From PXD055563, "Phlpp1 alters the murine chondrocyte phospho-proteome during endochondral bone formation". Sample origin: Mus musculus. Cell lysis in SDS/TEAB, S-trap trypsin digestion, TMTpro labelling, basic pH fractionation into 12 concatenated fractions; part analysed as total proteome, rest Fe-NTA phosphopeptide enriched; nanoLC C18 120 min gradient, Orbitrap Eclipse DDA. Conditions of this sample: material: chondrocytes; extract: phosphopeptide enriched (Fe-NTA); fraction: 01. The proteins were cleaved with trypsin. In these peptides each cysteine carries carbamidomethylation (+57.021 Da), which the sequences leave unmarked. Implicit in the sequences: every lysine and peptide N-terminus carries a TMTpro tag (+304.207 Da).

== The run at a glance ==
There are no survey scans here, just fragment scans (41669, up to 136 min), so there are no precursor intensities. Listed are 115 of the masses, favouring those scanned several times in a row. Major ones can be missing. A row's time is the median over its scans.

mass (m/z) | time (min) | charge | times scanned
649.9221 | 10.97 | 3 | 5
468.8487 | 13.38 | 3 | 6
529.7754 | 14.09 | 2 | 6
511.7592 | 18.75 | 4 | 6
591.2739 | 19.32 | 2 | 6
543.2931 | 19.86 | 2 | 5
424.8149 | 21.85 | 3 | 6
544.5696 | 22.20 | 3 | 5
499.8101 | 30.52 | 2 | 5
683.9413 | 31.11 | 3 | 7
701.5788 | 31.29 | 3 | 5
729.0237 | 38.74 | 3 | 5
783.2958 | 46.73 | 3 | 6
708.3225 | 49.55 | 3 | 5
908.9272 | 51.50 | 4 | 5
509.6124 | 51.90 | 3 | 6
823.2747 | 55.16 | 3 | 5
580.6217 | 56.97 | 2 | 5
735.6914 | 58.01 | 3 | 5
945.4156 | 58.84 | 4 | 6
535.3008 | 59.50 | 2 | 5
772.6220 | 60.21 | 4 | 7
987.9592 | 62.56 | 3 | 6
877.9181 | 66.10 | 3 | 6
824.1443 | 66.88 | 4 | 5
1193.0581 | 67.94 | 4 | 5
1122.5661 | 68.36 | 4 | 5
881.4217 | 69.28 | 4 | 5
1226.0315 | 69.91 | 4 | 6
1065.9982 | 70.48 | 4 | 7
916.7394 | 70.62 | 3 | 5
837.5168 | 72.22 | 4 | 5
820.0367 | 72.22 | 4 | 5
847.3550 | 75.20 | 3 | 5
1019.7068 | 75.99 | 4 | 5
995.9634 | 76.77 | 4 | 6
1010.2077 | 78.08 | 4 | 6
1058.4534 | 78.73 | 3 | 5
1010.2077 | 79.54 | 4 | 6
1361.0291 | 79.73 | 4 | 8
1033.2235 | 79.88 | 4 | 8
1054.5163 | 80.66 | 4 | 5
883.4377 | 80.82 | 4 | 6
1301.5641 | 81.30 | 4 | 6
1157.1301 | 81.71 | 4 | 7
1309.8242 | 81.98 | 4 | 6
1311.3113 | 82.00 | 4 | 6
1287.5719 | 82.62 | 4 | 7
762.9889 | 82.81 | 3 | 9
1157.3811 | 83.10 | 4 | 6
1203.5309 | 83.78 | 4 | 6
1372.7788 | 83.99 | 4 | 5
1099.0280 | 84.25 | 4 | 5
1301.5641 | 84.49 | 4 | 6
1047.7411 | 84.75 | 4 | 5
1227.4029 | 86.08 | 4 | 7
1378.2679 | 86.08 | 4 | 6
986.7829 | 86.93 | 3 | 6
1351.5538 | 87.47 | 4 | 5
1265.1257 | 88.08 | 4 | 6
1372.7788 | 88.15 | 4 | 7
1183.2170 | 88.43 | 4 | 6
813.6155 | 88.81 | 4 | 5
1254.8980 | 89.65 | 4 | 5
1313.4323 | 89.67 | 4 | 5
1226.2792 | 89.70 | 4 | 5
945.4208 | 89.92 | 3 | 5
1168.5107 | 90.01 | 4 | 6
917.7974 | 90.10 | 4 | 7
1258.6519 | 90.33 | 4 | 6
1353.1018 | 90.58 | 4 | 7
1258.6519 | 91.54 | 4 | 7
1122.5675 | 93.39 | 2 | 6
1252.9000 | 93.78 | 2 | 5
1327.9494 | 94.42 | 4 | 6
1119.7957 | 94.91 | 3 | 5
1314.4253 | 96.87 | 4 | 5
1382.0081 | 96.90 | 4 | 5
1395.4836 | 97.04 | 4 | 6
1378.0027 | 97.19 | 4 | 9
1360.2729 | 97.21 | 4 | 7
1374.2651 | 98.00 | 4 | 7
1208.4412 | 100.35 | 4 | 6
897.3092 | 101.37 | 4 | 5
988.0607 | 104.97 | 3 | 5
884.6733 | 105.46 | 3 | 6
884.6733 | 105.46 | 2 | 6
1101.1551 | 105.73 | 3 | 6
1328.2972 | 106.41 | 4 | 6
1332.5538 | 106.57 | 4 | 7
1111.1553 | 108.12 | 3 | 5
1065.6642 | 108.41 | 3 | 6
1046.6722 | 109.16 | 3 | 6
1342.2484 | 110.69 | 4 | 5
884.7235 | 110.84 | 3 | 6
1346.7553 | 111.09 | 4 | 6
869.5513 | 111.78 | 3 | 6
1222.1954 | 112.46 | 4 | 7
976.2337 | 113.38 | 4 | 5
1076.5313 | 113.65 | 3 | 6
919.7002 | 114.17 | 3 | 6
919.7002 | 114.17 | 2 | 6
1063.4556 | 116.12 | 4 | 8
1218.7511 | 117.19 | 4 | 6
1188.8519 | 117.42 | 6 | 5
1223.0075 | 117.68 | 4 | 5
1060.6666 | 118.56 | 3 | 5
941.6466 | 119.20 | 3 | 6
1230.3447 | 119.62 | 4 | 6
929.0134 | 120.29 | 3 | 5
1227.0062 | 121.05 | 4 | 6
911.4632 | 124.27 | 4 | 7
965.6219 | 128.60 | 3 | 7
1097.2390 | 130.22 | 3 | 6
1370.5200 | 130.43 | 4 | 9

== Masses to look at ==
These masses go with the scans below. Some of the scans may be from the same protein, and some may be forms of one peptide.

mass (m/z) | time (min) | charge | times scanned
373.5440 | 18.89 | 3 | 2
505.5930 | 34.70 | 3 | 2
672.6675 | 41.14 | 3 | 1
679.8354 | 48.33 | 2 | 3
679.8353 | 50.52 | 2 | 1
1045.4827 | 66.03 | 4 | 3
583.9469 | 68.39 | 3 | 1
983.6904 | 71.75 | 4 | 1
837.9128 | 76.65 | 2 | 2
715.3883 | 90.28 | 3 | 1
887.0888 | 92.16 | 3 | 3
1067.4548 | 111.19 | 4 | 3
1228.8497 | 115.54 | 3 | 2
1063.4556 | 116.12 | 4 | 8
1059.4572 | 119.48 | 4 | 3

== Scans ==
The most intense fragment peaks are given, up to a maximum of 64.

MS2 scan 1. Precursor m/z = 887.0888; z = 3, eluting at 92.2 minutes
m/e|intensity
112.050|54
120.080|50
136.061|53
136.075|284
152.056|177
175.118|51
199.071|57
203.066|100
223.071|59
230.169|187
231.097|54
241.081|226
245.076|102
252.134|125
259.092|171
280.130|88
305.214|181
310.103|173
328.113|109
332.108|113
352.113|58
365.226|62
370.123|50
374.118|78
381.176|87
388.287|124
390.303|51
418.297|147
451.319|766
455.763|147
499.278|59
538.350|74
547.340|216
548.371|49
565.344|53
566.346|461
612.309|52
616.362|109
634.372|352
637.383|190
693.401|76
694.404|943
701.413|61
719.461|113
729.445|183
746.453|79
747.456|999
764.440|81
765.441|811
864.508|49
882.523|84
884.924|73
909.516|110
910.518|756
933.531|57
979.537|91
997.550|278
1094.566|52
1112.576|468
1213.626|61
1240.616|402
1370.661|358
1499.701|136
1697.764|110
Peaks accounted for: immonium Y 136.075, int(SD) 203.066, int(EE-CO) 231.097, int(EE-H2O) 241.081, int(DE) 245.076, int(EE) 259.092, whole tag 305.214, int(SDE) 332.108, int(DEE) 374.118, a1 390.303, b1 418.297, y1 451.319, b2 547.340, y2 566.346, b3-H2O 616.362, b3 634.372, y3 637.383, y4 694.404, a4 719.461, b4-H2O 729.445, b4 747.456, y5 765.441, y6 864.508, a5 882.523, b5 910.518, y7-H3PO4 933.531, b6-H2O 979.537, b6 997.550, b7-H2O 1094.566, b7 1112.576, b9 1370.661, b10 1499.701, b12-H3PO4 1697.764
ID: LESLYSDEEEES[+79.9663]VAGADK (0.99)
Source protein: Solute carrier family 12 member 4 (Slc12a4, Q9JIS8)

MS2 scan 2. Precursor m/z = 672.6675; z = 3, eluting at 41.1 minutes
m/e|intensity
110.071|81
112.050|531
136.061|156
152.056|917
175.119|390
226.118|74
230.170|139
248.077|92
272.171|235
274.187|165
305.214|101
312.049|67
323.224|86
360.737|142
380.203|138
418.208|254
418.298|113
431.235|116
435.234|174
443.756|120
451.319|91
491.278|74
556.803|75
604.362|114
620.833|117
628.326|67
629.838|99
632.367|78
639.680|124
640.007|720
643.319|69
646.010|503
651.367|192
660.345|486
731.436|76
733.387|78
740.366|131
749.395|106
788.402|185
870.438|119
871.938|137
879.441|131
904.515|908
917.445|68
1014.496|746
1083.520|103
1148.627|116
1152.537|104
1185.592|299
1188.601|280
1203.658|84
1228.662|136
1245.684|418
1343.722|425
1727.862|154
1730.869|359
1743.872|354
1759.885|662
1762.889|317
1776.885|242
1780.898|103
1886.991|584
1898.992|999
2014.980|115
Peaks accounted for: y1 175.119, whole tag 305.214, y3-NH3 418.208, y3 435.234, b9-H3PO4²⁺ 629.838, b3-NH3 632.367, parent-H3PO4³⁺ 640.007, y5-NH3 643.319, y5 660.345, b4-NH3 731.436, y6 788.402, b6-H3PO4 904.515, y7 917.445, y8 1014.496, y9-H3PO4 1083.520
ID: RTSVSS[+79.9663]PEQPQPYR (0.85); RTSVS[+79.9663]SPEQPQPYR (0.10)
Localization is not certain.
Source protein: DENN domain-containing protein 1A (Dennd1a, Q8K382)

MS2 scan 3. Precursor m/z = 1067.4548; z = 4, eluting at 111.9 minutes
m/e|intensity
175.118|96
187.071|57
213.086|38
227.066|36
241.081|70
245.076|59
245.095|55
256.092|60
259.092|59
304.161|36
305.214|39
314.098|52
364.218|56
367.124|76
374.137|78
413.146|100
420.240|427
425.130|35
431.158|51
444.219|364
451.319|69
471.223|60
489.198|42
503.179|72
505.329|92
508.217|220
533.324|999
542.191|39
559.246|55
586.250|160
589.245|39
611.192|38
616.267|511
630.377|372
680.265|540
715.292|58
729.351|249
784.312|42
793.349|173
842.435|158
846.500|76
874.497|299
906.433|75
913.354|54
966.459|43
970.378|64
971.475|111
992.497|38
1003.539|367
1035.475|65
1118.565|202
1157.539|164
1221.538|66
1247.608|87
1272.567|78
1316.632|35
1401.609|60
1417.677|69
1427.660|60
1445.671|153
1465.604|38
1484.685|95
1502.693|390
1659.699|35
Peaks accounted for: y1 175.118, int(EG) 187.071, int(ED-H2O) 227.066, int(EE-H2O) 241.081, int(ED) 245.076, int(PM[+15.9949]) 245.095, int(EE) 259.092, y2 304.161, whole tag 305.214, int(PM[+15.9949]E) 374.137, b1 420.240, int(EGPM[+15.9949]) 431.158, y4-CH4SO 444.219, int(PPFE) 471.223, int(PFED) 489.198, int(PM[+15.9949]EE) 503.179, a2 505.329, y4 508.217, b2 533.324, y5-CH4SO 559.246, int(PPFED) 586.250, y6-CH4SO 616.267, b3 630.377, y6 680.265, int(PPFEDE) 715.292, y7-CH4SO 729.351, y7 793.349, y8-CH4SO 842.435, a5 846.500, b5 874.497, y8 906.433, y9-CH4SO 971.475, b6 1003.539, y9 1035.475, b7 1118.565, y11-CH4SO 1157.539, y11 1221.538, b8 1247.608, y12-CH4SO 1272.567, b9-H3PO4 1316.632, y13-CH4SO 1401.609, b10-H3PO4 1445.671, y13 1465.604, b11-H3PO4 1502.693, y15-CH4SO 1659.699
ID: DLPPFEDES[+79.9663]EGLLGTEGPM[+15.9949]EEEEDGEELIGDGM[+15.9949]ER (0.98)
Source protein: DNA replication licensing factor MCM2 (Mcm2, P97310)

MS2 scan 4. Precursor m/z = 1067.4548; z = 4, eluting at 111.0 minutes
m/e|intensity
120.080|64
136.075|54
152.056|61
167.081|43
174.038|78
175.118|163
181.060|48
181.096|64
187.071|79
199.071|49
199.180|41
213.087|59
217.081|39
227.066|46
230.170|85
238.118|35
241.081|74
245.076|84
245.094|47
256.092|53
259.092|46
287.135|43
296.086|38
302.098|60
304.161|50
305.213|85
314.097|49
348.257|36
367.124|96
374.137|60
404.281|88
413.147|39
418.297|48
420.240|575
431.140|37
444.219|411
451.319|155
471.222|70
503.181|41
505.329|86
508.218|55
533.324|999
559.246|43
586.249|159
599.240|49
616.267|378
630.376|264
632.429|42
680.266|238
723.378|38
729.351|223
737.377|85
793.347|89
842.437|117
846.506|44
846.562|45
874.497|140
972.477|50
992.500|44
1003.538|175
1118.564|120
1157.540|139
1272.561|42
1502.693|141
The same precursor as scan 3. The peaks in common include scan 3's b5, b6, b7, y1, y2, y4, y6 and y7.
Peaks accounted for: immonium F 120.080, y1 175.118, int(EG) 187.071, int(ED-CO) 217.081, int(ED-H2O) 227.066, int(EE-H2O) 241.081, int(ED) 245.076, int(PM[+15.9949]) 245.094, int(EE) 259.092, y2-NH3 287.135, int(EDG) 302.098, y2 304.161, whole tag 305.213, int(PM[+15.9949]E) 374.137, b1 420.240, int(EEDG) 431.140, y4-CH4SO 444.219, int(PPFE) 471.222, int(PM[+15.9949]EE) 503.181, a2 505.329, y4 508.218, b2 533.324, y5-CH4SO 559.246, int(PPFED) 586.249, y6-CH4SO 616.267, b3 630.376, y6 680.266, y7-CH4SO 729.351, y7 793.347, y8-CH4SO 842.437, a5 846.506, b5 874.497, b6 1003.538, b7 1118.564, y11-CH4SO 1157.540, y12-CH4SO 1272.561, b11-H3PO4 1502.693
ID: DLPPFEDES[+79.9663]EGLLGTEGPM[+15.9949]EEEEDGEELIGDGM[+15.9949]ER (0.85)
Source protein: DNA replication licensing factor MCM2 (Mcm2, P97310)

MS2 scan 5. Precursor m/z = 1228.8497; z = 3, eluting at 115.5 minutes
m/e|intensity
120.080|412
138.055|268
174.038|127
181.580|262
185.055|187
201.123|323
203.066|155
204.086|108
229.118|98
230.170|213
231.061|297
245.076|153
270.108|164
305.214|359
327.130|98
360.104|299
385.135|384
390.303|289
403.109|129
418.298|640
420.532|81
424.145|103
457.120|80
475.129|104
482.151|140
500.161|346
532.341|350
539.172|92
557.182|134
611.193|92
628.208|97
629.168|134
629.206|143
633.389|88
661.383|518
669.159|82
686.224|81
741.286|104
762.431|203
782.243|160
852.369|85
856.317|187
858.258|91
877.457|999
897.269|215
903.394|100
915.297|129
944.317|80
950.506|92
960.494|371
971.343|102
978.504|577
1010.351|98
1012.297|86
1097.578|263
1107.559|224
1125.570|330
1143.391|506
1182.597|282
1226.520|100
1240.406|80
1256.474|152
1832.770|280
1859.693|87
Peaks accounted for: immonium F 120.080, int(DD-CO) 203.066, y2-H2O 229.118, int(DD) 231.061, int(DE) 245.076, int(PGD) 270.108, whole tag 305.214, int(GPGD) 327.130, int(DDE) 360.104, int(PGDD) 385.135, a1 390.303, int(GDDD) 403.109, b1 418.298, int(DDDE) 475.129, int(PGDDD) 500.161, b2 532.341, int(PGDDDE) 629.206, a3 633.389, b3 661.383, y6 741.286, b4 762.431, y7 856.317, b5 877.457, a6 950.506, b6-H2O 960.494, y8 971.343, b6 978.504, a7 1097.578, b7-H2O 1107.559, b7 1125.570, y10 1143.391, b8 1182.597, y11 1256.474
ID: INETDTFGPGDDDEIQFDDIGDDDEDIDDI, carrying a sodium ion in place of a proton (+21.982 Da) at an undetermined site (0.40)
Source protein: Eukaryotic translation initiation factor 1A, X-chromosomal (Eif1ax, Q8BMJ3) (or a close relative), if the peptide is right

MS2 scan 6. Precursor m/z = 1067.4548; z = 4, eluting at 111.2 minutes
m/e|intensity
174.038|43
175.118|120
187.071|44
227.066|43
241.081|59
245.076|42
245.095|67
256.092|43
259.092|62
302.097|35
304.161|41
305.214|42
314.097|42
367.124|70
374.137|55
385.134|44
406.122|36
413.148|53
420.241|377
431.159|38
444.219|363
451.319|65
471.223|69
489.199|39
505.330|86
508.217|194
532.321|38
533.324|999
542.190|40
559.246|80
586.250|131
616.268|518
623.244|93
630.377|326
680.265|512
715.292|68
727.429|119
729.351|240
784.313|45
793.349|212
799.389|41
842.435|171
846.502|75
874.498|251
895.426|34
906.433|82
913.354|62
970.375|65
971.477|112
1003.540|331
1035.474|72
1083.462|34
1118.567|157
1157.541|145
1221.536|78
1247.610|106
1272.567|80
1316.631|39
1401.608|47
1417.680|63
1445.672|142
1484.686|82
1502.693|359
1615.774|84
Same precursor as scan 3. The peaks in common include scan 3's y1, y2, y4, y6, y7, y8, y9 and y11.
Peaks accounted for: y1 175.118, int(EG) 187.071, int(ED-H2O) 227.066, int(EE-H2O) 241.081, int(ED) 245.076, int(PM[+15.9949]) 245.095, int(EE) 259.092, int(EDG) 302.097, y2 304.161, whole tag 305.214, int(PM[+15.9949]E) 374.137, b1 420.241, int(EGPM[+15.9949]) 431.159, y4-CH4SO 444.219, int(PPFE) 471.223, int(PFED) 489.199, a2 505.330, y4 508.217, b2 533.324, y5-CH4SO 559.246, int(PPFED) 586.250, y6-CH4SO 616.268, y5 623.244, b3 630.377, y6 680.265, int(PPFEDE) 715.292, b4 727.429, y7-CH4SO 729.351, y7 793.349, y8-CH4SO 842.435, a5 846.502, b5 874.498, y8 906.433, y9-CH4SO 971.477, b6 1003.540, y9 1035.474, b7 1118.567, y11-CH4SO 1157.541, y11 1221.536, b8 1247.610, y12-CH4SO 1272.567, b9-H3PO4 1316.631, y13-CH4SO 1401.608, b10-H3PO4 1445.672, b11-H3PO4 1502.693, b12-H3PO4 1615.774
ID: DLPPFEDES[+79.9663]EGLLGTEGPM[+15.9949]EEEEDGEELIGDGM[+15.9949]ER (0.99)
Source protein: DNA replication licensing factor MCM2 (Mcm2, P97310)

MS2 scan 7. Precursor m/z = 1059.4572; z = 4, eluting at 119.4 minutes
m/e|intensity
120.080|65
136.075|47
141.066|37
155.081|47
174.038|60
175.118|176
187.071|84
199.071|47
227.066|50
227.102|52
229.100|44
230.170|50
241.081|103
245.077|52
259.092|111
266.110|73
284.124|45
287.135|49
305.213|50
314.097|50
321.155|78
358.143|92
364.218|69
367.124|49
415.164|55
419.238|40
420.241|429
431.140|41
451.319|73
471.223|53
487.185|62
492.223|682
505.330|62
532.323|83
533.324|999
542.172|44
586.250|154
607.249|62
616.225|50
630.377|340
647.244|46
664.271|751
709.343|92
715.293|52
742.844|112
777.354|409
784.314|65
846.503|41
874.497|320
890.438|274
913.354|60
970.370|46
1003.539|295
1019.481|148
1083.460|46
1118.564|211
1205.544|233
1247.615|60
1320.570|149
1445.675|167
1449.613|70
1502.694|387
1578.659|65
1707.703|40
Relative to scan 3, the neutral mass is about 31.99 Da lighter. Recurring here: that scan's b1, b2, b3, b5, b6, b7, b8 and y1.
Peaks accounted for: immonium F 120.080, int(GP) 155.081, y1 175.118, int(EG) 187.071, int(ED-H2O) 227.066, int(PM) 229.100, int(EE-H2O) 241.081, int(ED) 245.077, int(EE) 259.092, int(EGP) 284.124, y2-NH3 287.135, whole tag 305.213, int(PME) 358.143, int(EGPM) 415.164, b1 420.241, int(EEDG) 431.140, int(PPFE) 471.223, int(PMEE) 487.185, y4 492.223, a2 505.330, b2 533.324, int(PPFED) 586.250, y5 607.249, int(PMEEE) 616.225, b3 630.377, y6-NH3 647.244, y6 664.271, int(PPFEDE) 715.293, y7 777.354, a5 846.503, b5 874.497, y8 890.438, b6 1003.539, y9 1019.481, b7 1118.564, y11 1205.544, b8 1247.615, y12 1320.570, b10-H3PO4 1445.675, y13 1449.613, b11-H3PO4 1502.694, y14 1578.659, y15 1707.703
ID: DLPPFEDES[+79.9663]EGLLGTEGPMEEEEDGEELIGDGMER (0.98)
Source protein: DNA replication licensing factor MCM2 (Mcm2, P97310)

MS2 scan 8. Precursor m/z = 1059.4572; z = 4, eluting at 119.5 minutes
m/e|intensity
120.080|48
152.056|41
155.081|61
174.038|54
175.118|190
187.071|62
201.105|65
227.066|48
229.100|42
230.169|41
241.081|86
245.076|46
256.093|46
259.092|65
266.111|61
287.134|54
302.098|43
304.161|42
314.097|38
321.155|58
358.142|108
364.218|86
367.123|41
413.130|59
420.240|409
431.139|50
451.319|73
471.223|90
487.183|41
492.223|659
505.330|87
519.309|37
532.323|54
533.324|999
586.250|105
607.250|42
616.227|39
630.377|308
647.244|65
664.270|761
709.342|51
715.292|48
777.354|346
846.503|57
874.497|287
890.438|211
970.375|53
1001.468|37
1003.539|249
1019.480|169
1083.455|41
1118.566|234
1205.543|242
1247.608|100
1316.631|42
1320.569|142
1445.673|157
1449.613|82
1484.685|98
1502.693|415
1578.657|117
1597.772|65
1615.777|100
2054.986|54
The same precursor as scan 7 and at about the same time. Recurring here: that scan's y6, y7, y8, y9, y11, y12, y13 and y14.
Peaks accounted for: immonium F 120.080, int(GP) 155.081, y1 175.118, int(EG) 187.071, int(PM-CO) 201.105, int(ED-H2O) 227.066, int(PM) 229.100, int(EE-H2O) 241.081, int(ED) 245.076, int(EE) 259.092, y2-NH3 287.134, int(EDG) 302.098, y2 304.161, int(PME) 358.142, b1 420.240, int(EEDG) 431.139, int(PPFE) 471.223, int(PMEE) 487.183, y4 492.223, a2 505.330, b2 533.324, int(PPFED) 586.250, y5 607.250, int(PMEEE) 616.227, b3 630.377, y6-NH3 647.244, y6 664.270, int(PPFEDE) 715.292, y7 777.354, a5 846.503, b5 874.497, y8 890.438, y9-H2O 1001.468, b6 1003.539, y9 1019.480, b7 1118.566, y11 1205.543, b8 1247.608, b9-H3PO4 1316.631, y12 1320.569, b10-H3PO4 1445.673, y13 1449.613, b11-H3PO4 1502.693, y14 1578.657, b12-H3PO4 1615.777
ID: DLPPFEDES[+79.9663]EGLLGTEGPMEEEEDGEELIGDGMER (0.98)
Source protein: DNA replication licensing factor MCM2 (Mcm2, P97310)

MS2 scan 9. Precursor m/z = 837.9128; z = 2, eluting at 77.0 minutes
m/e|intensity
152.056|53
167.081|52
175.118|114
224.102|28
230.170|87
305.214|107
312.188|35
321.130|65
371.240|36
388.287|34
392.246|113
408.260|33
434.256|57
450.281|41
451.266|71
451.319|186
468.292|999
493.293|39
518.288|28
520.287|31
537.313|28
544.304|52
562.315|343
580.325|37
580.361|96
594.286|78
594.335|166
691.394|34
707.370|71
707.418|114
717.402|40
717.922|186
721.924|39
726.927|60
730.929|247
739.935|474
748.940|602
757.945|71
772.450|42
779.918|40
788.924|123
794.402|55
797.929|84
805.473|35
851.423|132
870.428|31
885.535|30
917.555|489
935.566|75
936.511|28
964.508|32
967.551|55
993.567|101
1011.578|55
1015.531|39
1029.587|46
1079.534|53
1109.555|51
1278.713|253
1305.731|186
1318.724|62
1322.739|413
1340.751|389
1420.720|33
Peaks accounted for: y1 175.118, whole tag 305.214, y3 371.240, b1 392.246, y4-H2O 450.281, y4-NH3 451.266, y4 468.292, b2 493.293, y5-H3PO4 537.313, b3-H3PO4 562.315, y6-H3PO4 594.335, y7-H3PO4 707.418, b5-H3PO4 772.450, parent-H3PO4²⁺ 788.924, b5 870.428, b6-H3PO4 885.535, y9-H3PO4 917.555, y9 1015.531, b8-H3PO4 1109.555
ID: STS[+79.9663]PIIGS[+79.9663]PPVR (0.99)
Source protein: Protein PAT1 homolog 1 (Patl1, Q3TC46)

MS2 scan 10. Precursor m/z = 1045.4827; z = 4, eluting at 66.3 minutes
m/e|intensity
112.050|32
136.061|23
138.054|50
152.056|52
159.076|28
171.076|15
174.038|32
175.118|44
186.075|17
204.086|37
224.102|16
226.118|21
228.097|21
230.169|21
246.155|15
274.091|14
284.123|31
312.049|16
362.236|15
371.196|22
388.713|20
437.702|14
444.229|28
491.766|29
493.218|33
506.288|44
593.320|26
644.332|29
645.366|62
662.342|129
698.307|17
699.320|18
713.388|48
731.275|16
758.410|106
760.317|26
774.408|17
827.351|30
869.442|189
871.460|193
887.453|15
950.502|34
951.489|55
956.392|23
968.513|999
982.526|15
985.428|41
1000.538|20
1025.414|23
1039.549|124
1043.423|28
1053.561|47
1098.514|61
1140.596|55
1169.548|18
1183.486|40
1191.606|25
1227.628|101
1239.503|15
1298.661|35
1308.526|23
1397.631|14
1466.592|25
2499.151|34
Peaks accounted for: int(SA) 159.076, y1 175.118, int(PQ) 226.118, y2 246.155, int(PAD) 284.123, b1 362.236, b3 506.288, b4 593.320, y6 645.366, b5-H3PO4 662.342, int(PDREAE) 698.307, b5 760.317, y7 774.408, y8 871.460, b7-H3PO4 887.453, y9-H2O 950.502, y9-NH3 951.489, y9 968.513, b7 985.428, b8-H3PO4 1000.538, y10 1039.549, b8 1098.514, y11 1140.596, b9 1169.548, y12 1227.628, y13 1298.661, b11 1397.631, y24 2499.151
ID: GSGSS[+79.9663]PQLANNPADPDREAEEESASASTAPPEGTQLAR (0.98)
Source protein: Msx2-interacting protein (Spen, Q62504)

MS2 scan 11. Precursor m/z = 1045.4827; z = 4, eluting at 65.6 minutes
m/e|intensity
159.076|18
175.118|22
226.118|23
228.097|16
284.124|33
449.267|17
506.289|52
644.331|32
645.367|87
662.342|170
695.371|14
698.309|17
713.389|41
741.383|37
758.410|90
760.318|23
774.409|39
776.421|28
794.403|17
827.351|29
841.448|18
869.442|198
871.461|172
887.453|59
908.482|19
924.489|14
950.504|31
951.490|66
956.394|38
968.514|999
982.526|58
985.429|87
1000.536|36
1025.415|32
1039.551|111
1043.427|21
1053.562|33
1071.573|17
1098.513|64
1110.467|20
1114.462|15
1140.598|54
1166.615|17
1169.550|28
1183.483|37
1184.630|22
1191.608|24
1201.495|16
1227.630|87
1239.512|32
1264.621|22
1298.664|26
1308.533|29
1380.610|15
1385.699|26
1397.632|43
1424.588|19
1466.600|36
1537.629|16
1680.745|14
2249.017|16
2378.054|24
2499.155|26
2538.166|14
Same precursor as scan 10. The peaks in common include scan 10's y7, y8, y9, y10, y11, y12, y13 and y24.
Peaks accounted for: int(SA) 159.076, y1 175.118, int(PQ) 226.118, int(PAD) 284.124, b2 449.267, b3 506.289, y6 645.367, b5-H3PO4 662.342, int(PDREAE) 698.309, b5 760.318, y7 774.409, y8 871.461, b7-H3PO4 887.453, y9-H2O 950.504, y9-NH3 951.490, y9 968.514, b7 985.429, b8-H3PO4 1000.536, y10 1039.551, b9-H3PO4 1071.573, b8 1098.513, y11 1140.598, b9 1169.550, y12 1227.630, y13 1298.664, b11-NH3 1380.610, y14 1385.699, b11 1397.632, b14 1680.745, b19 2249.017, b20 2378.054, y24 2499.155, b22-H3PO4 2538.166
ID: GSGSS[+79.9663]PQLANNPADPDREAEEESASASTAPPEGTQLAR (0.75); GSGS[+79.9663]SPQLANNPADPDREAEEESASASTAPPEGTQLAR (0.20)
Localization is not certain.
Source protein: Msx2-interacting protein (Spen, Q62504)

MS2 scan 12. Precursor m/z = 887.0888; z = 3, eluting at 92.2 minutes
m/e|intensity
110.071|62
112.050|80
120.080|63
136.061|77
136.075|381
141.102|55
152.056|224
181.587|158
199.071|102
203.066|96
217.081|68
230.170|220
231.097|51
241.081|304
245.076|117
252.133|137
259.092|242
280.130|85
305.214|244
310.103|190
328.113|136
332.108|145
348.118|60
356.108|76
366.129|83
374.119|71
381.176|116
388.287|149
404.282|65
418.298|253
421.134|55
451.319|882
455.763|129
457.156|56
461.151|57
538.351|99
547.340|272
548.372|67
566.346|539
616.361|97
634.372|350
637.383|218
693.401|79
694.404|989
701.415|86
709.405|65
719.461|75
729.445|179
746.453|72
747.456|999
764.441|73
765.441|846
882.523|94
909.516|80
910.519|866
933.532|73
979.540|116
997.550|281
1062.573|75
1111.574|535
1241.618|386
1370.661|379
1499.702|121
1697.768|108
Same precursor as scan 1 and at about the same time. Recurring here: scan 1's b6, b9, b10, y1, y2, y3, y4 and y5.
Peaks accounted for: immonium Y 136.075, int(ES-H2O) 199.071, int(SD) 203.066, int(ES) 217.081, int(EE-CO) 231.097, int(EE-H2O) 241.081, int(DE) 245.076, int(EE) 259.092, whole tag 305.214, int(SDE) 332.108, int(YSD-H2O) 348.118, int(DEE-H2O) 356.108, int(YSD) 366.129, int(DEE) 374.119, b1 418.298, y1 451.319, int(SDEE) 461.151, b2 547.340, y2 566.346, b3-H2O 616.361, b3 634.372, y3 637.383, y4 694.404, a4 719.461, b4-H2O 729.445, b4 747.456, y5 765.441, a5 882.523, b5 910.519, y7-H3PO4 933.532, b6-H2O 979.540, b6 997.550, y8-H3PO4 1062.573, b8 1241.618, b9 1370.661, b10 1499.702, b12-H3PO4 1697.768
ID: LESLYSDEEEES[+79.9663]VAGADK (0.99)
Source protein: Solute carrier family 12 member 4 (Slc12a4, Q9JIS8)

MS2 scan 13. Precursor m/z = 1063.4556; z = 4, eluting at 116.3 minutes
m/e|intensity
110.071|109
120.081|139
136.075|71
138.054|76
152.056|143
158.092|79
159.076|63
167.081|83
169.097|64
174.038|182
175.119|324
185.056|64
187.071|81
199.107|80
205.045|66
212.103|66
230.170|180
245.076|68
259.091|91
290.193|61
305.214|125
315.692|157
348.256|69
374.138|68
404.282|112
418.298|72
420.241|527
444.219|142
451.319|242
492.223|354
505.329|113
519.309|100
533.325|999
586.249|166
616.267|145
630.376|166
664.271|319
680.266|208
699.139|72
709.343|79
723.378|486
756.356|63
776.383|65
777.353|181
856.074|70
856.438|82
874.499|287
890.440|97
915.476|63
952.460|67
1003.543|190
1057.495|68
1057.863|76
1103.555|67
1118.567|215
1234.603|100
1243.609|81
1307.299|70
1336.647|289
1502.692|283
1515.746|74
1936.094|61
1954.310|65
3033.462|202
Relative to scan 3, the neutral mass is about 16.00 Da lighter. Recurring here: scan 3's b1, b2, b3, b5, b6, b7 and y1. Moved by the same mass: that scan's y4 to 492.223, y6 to 664.271, y7 to 777.353, y8 to 890.440.
Peaks accounted for: immonium F 120.081, y1-NH3 158.092, int(GT) 159.076, y1 175.119, int(EG) 187.071, int(ED) 245.076, int(EE) 259.091, whole tag 305.214, int(PM[+15.9949]E) 374.138, b1 420.241, y4 492.223, a2 505.329, b2 533.325, int(PPFED) 586.249, b3 630.376, y6 664.271, y7 777.353, b5 874.499, y8 890.440, b6 1003.543, b7 1118.567, b11-H3PO4 1502.692
ID: DLPPFEDES[+79.9663]EGLLGTEGPM[+15.9949]EEEEDGEELIGDGMER (0.90)
Source protein: DNA replication licensing factor MCM2 (Mcm2, P97310)

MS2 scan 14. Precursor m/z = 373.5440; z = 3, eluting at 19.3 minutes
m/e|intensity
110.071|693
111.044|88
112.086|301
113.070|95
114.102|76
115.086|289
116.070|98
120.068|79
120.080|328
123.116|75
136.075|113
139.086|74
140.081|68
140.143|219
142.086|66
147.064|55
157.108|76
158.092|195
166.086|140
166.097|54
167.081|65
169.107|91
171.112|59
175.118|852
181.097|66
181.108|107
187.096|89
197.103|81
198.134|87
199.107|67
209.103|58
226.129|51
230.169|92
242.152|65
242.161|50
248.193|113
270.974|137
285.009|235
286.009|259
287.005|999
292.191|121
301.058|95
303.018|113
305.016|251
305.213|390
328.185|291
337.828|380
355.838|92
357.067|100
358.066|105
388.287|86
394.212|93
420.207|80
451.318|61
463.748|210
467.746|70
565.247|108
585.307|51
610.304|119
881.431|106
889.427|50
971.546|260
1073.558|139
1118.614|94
Peaks accounted for: no ion series assigned
ID: none found

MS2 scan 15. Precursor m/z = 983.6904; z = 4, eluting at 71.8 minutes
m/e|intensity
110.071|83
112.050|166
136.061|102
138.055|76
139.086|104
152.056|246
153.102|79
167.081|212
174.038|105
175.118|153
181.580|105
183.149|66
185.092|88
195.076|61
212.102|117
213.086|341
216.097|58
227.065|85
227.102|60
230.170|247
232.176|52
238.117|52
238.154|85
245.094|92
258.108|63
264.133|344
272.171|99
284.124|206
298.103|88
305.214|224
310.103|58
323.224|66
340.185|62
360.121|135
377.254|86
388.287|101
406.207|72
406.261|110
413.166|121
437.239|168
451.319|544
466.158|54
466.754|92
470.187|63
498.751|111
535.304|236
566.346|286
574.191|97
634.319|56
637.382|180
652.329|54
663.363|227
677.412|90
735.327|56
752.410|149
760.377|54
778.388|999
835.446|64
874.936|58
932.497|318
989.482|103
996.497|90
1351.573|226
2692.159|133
Peaks accounted for: int(AEG) 258.108, int(PDA) 284.124, whole tag 305.214, int(PIE) 340.185, int(PM[+15.9949]D) 360.121, b1 406.261, int(PDAE) 413.166, int(PPIE) 437.239, y1 451.319, y6-CH4SO²⁺ 466.754, int(EQDP) 470.187, y6²⁺ 498.751, b2 535.304, y2 566.346, int(PNCSD) 574.191, y3 637.382, int(PPIESQ) 652.329, b3 663.363, y4 752.410, b4-H2O 760.377, b4 778.388, y5-CH4SO 835.446, y13²⁺ 874.936, y6-CH4SO 932.497, b6 989.482, y6 996.497, b9 1351.573
ID: TEQDPNCSDPDAEGVS[+79.9663]PPPIESQTPM[+15.9949]DADK (0.85)
Source protein: Homeobox protein PKNOX1 (Pknox1, O70477)

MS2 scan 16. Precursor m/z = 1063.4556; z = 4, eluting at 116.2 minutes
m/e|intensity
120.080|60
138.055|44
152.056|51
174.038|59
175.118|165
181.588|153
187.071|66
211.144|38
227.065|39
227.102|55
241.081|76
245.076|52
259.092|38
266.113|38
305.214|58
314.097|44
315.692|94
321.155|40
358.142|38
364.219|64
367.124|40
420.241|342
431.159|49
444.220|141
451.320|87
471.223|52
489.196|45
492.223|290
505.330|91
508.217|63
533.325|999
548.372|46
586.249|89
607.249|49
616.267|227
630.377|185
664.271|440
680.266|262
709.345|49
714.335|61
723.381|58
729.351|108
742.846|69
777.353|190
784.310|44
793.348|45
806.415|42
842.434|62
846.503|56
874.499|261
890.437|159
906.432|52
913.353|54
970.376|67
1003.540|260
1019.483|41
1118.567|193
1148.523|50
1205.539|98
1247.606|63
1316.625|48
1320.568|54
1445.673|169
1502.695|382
Same precursor as scan 13 and at about the same time. Recurring here: that scan's b5, b6, b7, y1, y4, y6, y7 and y8.
Peaks accounted for: immonium F 120.080, y1 175.118, int(EG) 187.071, int(LP) 211.144, int(ED-H2O) 227.065, int(EE-H2O) 241.081, int(ED) 245.076, int(EE) 259.092, whole tag 305.214, b1 420.241, int(EGPM[+15.9949]) 431.159, int(PPFE) 471.223, int(PFED) 489.196, y4 492.223, a2 505.330, b2 533.325, int(PPFED) 586.249, y5 607.249, b3 630.377, y6 664.271, y7 777.353, a5 846.503, b5 874.499, y8 890.437, b6 1003.540, y9 1019.483, b7 1118.567, y10 1148.523, y11 1205.539, b8 1247.606, b9-H3PO4 1316.625, y12 1320.568, b10-H3PO4 1445.673, b11-H3PO4 1502.695
ID: DLPPFEDES[+79.9663]EGLLGTEGPM[+15.9949]EEEEDGEELIGDGMER (0.95)
Source protein: DNA replication licensing factor MCM2 (Mcm2, P97310)

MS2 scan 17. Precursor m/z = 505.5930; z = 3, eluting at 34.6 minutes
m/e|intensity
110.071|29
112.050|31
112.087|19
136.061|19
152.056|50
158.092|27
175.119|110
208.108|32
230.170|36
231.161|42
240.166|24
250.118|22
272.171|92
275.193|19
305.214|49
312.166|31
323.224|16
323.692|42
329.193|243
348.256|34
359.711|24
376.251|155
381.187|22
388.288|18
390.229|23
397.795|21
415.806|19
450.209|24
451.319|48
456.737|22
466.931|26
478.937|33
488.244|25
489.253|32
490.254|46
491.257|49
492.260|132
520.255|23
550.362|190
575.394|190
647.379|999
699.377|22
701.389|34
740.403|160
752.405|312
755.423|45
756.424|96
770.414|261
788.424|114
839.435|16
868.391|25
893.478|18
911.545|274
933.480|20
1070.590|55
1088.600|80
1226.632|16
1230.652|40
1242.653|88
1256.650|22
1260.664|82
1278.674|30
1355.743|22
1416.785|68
Peaks accounted for: immonium R-NH3 112.087, y1-NH3 158.092, y1 175.119, b1²⁺ 231.161, whole tag 305.214, y3-NH3 312.166, y3 329.193, b4²⁺ 359.711, b3 647.379, y7-H3PO4 699.377, b4-NH3 701.389, y8-H3PO4 770.414, y8 868.391, b8-H3PO4 1088.600
ID: RADALTSS[+79.9663]PGR (0.75); RADALTS[+79.9663]SPGR (0.10); RADALT[+79.9663]SSPGR (0.10)
Localization is not certain.
Source protein: DNA replication licensing factor MCM2 (Mcm2, P97310)

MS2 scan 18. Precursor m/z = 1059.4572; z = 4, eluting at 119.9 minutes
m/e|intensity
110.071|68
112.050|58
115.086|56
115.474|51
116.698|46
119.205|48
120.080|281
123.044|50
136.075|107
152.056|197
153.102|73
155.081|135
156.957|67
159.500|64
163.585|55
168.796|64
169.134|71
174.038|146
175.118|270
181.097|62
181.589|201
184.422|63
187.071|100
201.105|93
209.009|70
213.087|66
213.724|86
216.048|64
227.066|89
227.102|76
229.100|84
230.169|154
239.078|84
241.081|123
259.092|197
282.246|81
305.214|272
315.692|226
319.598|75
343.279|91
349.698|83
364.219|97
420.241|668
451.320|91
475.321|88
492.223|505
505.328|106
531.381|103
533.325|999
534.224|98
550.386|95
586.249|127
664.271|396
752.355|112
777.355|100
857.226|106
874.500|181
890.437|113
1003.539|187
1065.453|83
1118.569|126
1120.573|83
The same precursor as scan 7. Shared peaks include that scan's b5, b6, b7, y1, y4, y6, y7 and y8.
Peaks accounted for: immonium F 120.080, int(GP) 155.081, y1 175.118, int(EG) 187.071, int(PM-CO) 201.105, int(PM) 229.100, int(EE-H2O) 241.081, int(EE) 259.092, whole tag 305.214, b1 420.241, y4 492.223, a2 505.328, b2 533.325, int(PPFED) 586.249, y6 664.271, y7 777.355, b5 874.500, y8 890.437, b6 1003.539, b7 1118.569
ID: DLPPFEDES[+79.9663]EGLLGTEGPMEEEEDGEELIGDGMER (0.75); DLPPFEDESEGLLGT[+79.9663]EGPMEEEEDGEELIGDGMER (0.10)
Localization is not certain.
Source protein: DNA replication licensing factor MCM2 (Mcm2, P97310)

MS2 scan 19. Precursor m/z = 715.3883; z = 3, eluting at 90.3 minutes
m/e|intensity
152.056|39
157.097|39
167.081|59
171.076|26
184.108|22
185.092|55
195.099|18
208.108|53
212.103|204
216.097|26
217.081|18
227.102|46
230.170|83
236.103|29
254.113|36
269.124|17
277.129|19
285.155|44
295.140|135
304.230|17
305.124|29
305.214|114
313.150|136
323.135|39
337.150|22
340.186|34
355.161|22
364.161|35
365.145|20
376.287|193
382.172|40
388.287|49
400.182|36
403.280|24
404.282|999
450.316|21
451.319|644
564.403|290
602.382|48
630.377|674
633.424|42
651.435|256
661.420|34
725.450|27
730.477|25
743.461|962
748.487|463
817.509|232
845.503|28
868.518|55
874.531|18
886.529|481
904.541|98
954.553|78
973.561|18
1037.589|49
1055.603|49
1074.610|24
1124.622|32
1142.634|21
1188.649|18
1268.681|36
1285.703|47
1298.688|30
Peaks accounted for: int(PS-CO) 157.097, int(PS-H2O) 167.081, int(PN-CO) 184.108, int(PS) 185.092, int(PN) 212.103, int(NT) 216.097, int(PE) 227.102, int(PNT-H2O) 295.140, whole tag 305.214, int(PNT) 313.150, int(PEL) 340.186, a1 376.287, int(PNTS) 400.182, b1 404.282, y1 451.319, y2 564.403, a3 602.382, b3 630.377, y3-H2O 633.424, y3 651.435, b4-H2O 725.450, y4-H2O 730.477, b4 743.461, y4 748.487, y5-H3PO4 817.509, y6-H3PO4 904.541, b6 954.553, b7-H2O 1037.589, b7 1055.603, b8-H2O 1124.622, b8 1142.634, b10-H3PO4 1298.688
ID: VPELPNTSSS[+79.9663]PSLK (0.95); VPELPNTSS[+79.9663]SPSLK (0.05)
Localization is not certain.
Source protein: Transcription factor SOX-13 (Sox13, Q04891)

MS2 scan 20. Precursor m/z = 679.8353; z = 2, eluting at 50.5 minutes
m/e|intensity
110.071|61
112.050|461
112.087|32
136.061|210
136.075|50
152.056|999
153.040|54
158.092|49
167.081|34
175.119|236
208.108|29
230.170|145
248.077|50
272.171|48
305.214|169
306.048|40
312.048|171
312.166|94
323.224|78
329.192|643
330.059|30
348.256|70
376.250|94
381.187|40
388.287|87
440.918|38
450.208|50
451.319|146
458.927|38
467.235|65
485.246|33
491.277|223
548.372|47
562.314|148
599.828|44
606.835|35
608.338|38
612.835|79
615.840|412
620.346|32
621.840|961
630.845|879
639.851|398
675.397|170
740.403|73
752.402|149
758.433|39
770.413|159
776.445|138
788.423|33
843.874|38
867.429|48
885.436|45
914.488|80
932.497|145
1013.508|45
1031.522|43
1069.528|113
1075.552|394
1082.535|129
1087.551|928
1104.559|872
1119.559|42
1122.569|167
Peaks accounted for: immonium R-NH3 112.087, y1-NH3 158.092, y1 175.119, whole tag 305.214, y3-NH3 312.166, y3 329.192, a1 348.256, b1 376.250, y5-H3PO4 485.246, b2 491.277, b3 562.314, parent-H3PO4²⁺ 630.845, b4 675.397, b5-H2O 758.433, y8-H3PO4 770.413, b5 776.445, y9-H3PO4 885.436, b7-H3PO4 932.497
ID: ADALTSS[+79.9663]PGR (0.90); ADALTS[+79.9663]SPGR (0.10)
Localization is not certain.
Source protein: DNA replication licensing factor MCM2 (Mcm2, P97310)

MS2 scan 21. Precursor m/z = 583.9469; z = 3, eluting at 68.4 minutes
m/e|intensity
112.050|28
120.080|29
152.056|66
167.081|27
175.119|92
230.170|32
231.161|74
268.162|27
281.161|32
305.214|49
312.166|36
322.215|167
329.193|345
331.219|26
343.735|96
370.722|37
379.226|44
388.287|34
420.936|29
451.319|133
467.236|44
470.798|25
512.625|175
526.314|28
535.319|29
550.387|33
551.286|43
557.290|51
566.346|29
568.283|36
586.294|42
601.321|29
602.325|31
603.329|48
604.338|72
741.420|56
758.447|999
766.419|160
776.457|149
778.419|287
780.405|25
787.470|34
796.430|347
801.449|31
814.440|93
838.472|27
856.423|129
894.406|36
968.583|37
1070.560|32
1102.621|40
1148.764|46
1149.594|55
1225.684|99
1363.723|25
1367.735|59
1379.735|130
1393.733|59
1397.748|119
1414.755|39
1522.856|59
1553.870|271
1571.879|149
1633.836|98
Peaks accounted for: y1 175.119, b1²⁺ 231.161, whole tag 305.214, y3-NH3 312.166, b3-H3PO4²⁺ 322.215, y3 329.193, b7-H3PO4²⁺ 535.319, parent-H3PO4³⁺ 551.286, y6-H3PO4 586.294, b4-H3PO4 758.447, y8-H3PO4 796.430, b4 856.423, y8 894.406, b6-H3PO4 968.583, b7-H2O 1149.594
ID: RIS[+79.9663]DPLTSS[+79.9663]PGR (0.75); RIS[+79.9663]DPLTS[+79.9663]SPGR (0.15); RIS[+79.9663]DPLT[+79.9663]SSPGR (0.10)
Localization is not certain.
Source protein: DNA replication licensing factor MCM2 (Mcm2, P97310)

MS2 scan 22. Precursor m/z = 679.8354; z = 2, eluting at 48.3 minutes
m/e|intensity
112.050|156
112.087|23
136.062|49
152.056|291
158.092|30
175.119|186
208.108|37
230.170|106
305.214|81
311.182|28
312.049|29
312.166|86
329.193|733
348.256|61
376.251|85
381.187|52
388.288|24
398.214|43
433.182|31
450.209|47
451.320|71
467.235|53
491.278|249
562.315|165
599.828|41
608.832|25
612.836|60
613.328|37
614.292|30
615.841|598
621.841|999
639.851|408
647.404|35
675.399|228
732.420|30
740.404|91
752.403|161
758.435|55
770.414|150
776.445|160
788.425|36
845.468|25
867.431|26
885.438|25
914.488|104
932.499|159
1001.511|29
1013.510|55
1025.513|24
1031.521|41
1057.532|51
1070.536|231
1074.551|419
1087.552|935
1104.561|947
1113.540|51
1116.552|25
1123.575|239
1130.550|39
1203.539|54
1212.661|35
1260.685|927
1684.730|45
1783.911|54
Same precursor as scan 20, but 2 min earlier. The peaks in common include scan 20's b1, b2, b3, b4, b5, y1 and y3.
Peaks accounted for: immonium R-NH3 112.087, y1-NH3 158.092, y1 175.119, whole tag 305.214, y3-H2O 311.182, y3-NH3 312.166, y3 329.193, a1 348.256, b1 376.251, y4-H3PO4 398.214, b2 491.278, b3 562.315, a4 647.404, b4 675.399, b5-H2O 758.435, y8-H3PO4 770.414, b5 776.445, b6-H2O 845.468, y9-H3PO4 885.438, b7-H3PO4 932.499
ID: ADALTSS[+79.9663]PGR (0.98)
Source protein: DNA replication licensing factor MCM2 (Mcm2, P97310)

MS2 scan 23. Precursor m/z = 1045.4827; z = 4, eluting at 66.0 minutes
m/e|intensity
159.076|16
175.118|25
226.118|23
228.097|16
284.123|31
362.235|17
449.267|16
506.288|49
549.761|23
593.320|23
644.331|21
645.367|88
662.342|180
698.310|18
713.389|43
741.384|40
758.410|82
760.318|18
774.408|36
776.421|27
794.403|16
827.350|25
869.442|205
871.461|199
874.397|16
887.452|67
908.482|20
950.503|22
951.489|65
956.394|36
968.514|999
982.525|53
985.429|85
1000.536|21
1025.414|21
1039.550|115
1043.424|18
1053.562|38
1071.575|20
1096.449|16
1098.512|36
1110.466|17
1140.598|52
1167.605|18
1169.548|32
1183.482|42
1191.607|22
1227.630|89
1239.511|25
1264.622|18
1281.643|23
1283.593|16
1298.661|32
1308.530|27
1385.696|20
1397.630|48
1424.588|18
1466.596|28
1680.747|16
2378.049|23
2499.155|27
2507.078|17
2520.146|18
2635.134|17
The same precursor as scan 10 and at about the same time. The peaks in common include scan 10's y7, y8, y9, y10, y11, y12, y13 and y24.
Peaks accounted for: int(SA) 159.076, y1 175.118, int(PQ) 226.118, int(PAD) 284.123, b1 362.235, b2 449.267, b3 506.288, b4 593.320, y6 645.367, b5-H3PO4 662.342, int(PDREAE) 698.310, b5 760.318, y7 774.408, y8 871.461, b7-H3PO4 887.452, y9-H2O 950.503, y9-NH3 951.489, y9 968.514, b7 985.429, b8-H3PO4 1000.536, y10 1039.550, b9-H3PO4 1071.575, b8 1098.512, y11 1140.598, b9 1169.548, y12 1227.630, y13-NH3 1281.643, b10 1283.593, y13 1298.661, y14 1385.696, b11 1397.630, b14 1680.747, b20 2378.049, y24 2499.155, b21 2507.078
ID: GSGSS[+79.9663]PQLANNPADPDREAEEESASASTAPPEGTQLAR (0.98)
Source protein: Msx2-interacting protein (Spen, Q62504)

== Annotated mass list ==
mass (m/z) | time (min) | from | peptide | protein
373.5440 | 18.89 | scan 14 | unknown | -
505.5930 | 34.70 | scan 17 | RADALTSS[+79.9663]PGR (site uncertain) | Mcm2
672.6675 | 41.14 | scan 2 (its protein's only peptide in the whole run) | RTSVSS[+79.9663]PEQPQPYR (site uncertain) | Dennd1a (rests on one peptide)
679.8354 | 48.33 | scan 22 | ADALTSS[+79.9663]PGR | Mcm2
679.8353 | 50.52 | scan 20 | ADALTSS[+79.9663]PGR (site uncertain) | Mcm2
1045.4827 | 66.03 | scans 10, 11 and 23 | GSGSS[+79.9663]PQLANNPADPDREAEEESASASTAPPEGTQLAR | Spen
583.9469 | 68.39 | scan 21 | RIS[+79.9663]DPLTSS[+79.9663]PGR (site uncertain) | Mcm2
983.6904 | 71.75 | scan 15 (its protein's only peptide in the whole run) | TEQDPNCSDPDAEGVS[+79.9663]PPPIESQTPM[+15.9949]DADK | Pknox1 (rests on one peptide)
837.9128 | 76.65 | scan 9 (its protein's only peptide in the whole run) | STS[+79.9663]PIIGS[+79.9663]PPVR | Patl1 (rests on one peptide)
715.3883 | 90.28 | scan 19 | VPELPNTSSS[+79.9663]PSLK (site uncertain) | Sox13
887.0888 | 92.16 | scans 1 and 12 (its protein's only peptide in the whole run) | LESLYSDEEEES[+79.9663]VAGADK | Slc12a4 (rests on one peptide)
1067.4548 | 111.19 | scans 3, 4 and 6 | DLPPFEDES[+79.9663]EGLLGTEGPM[+15.9949]EEEEDGEELIGDGM[+15.9949]ER | Mcm2
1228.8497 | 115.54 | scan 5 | INETDTFGPGDDDEIQFDDIGDDDEDIDDI + a sodium ion in place of a proton (+21.982 Da) (site open) (only a guess) | Eif1ax (or a close relative), if the peptide is right
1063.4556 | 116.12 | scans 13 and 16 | DLPPFEDES[+79.9663]EGLLGTEGPM[+15.9949]EEEEDGEELIGDGMER | Mcm2
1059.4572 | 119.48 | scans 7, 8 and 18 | DLPPFEDES[+79.9663]EGLLGTEGPMEEEEDGEELIGDGMER | Mcm2

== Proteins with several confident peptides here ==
- Scans 3, 4, 6, 7, 8, 13, 16, 17, 18, 20, 21 and 22: 4 peptides of DNA replication licensing factor MCM2 (Mcm2, P97310). These scans cover residues 19-30 and 34-79 of its 904 residues.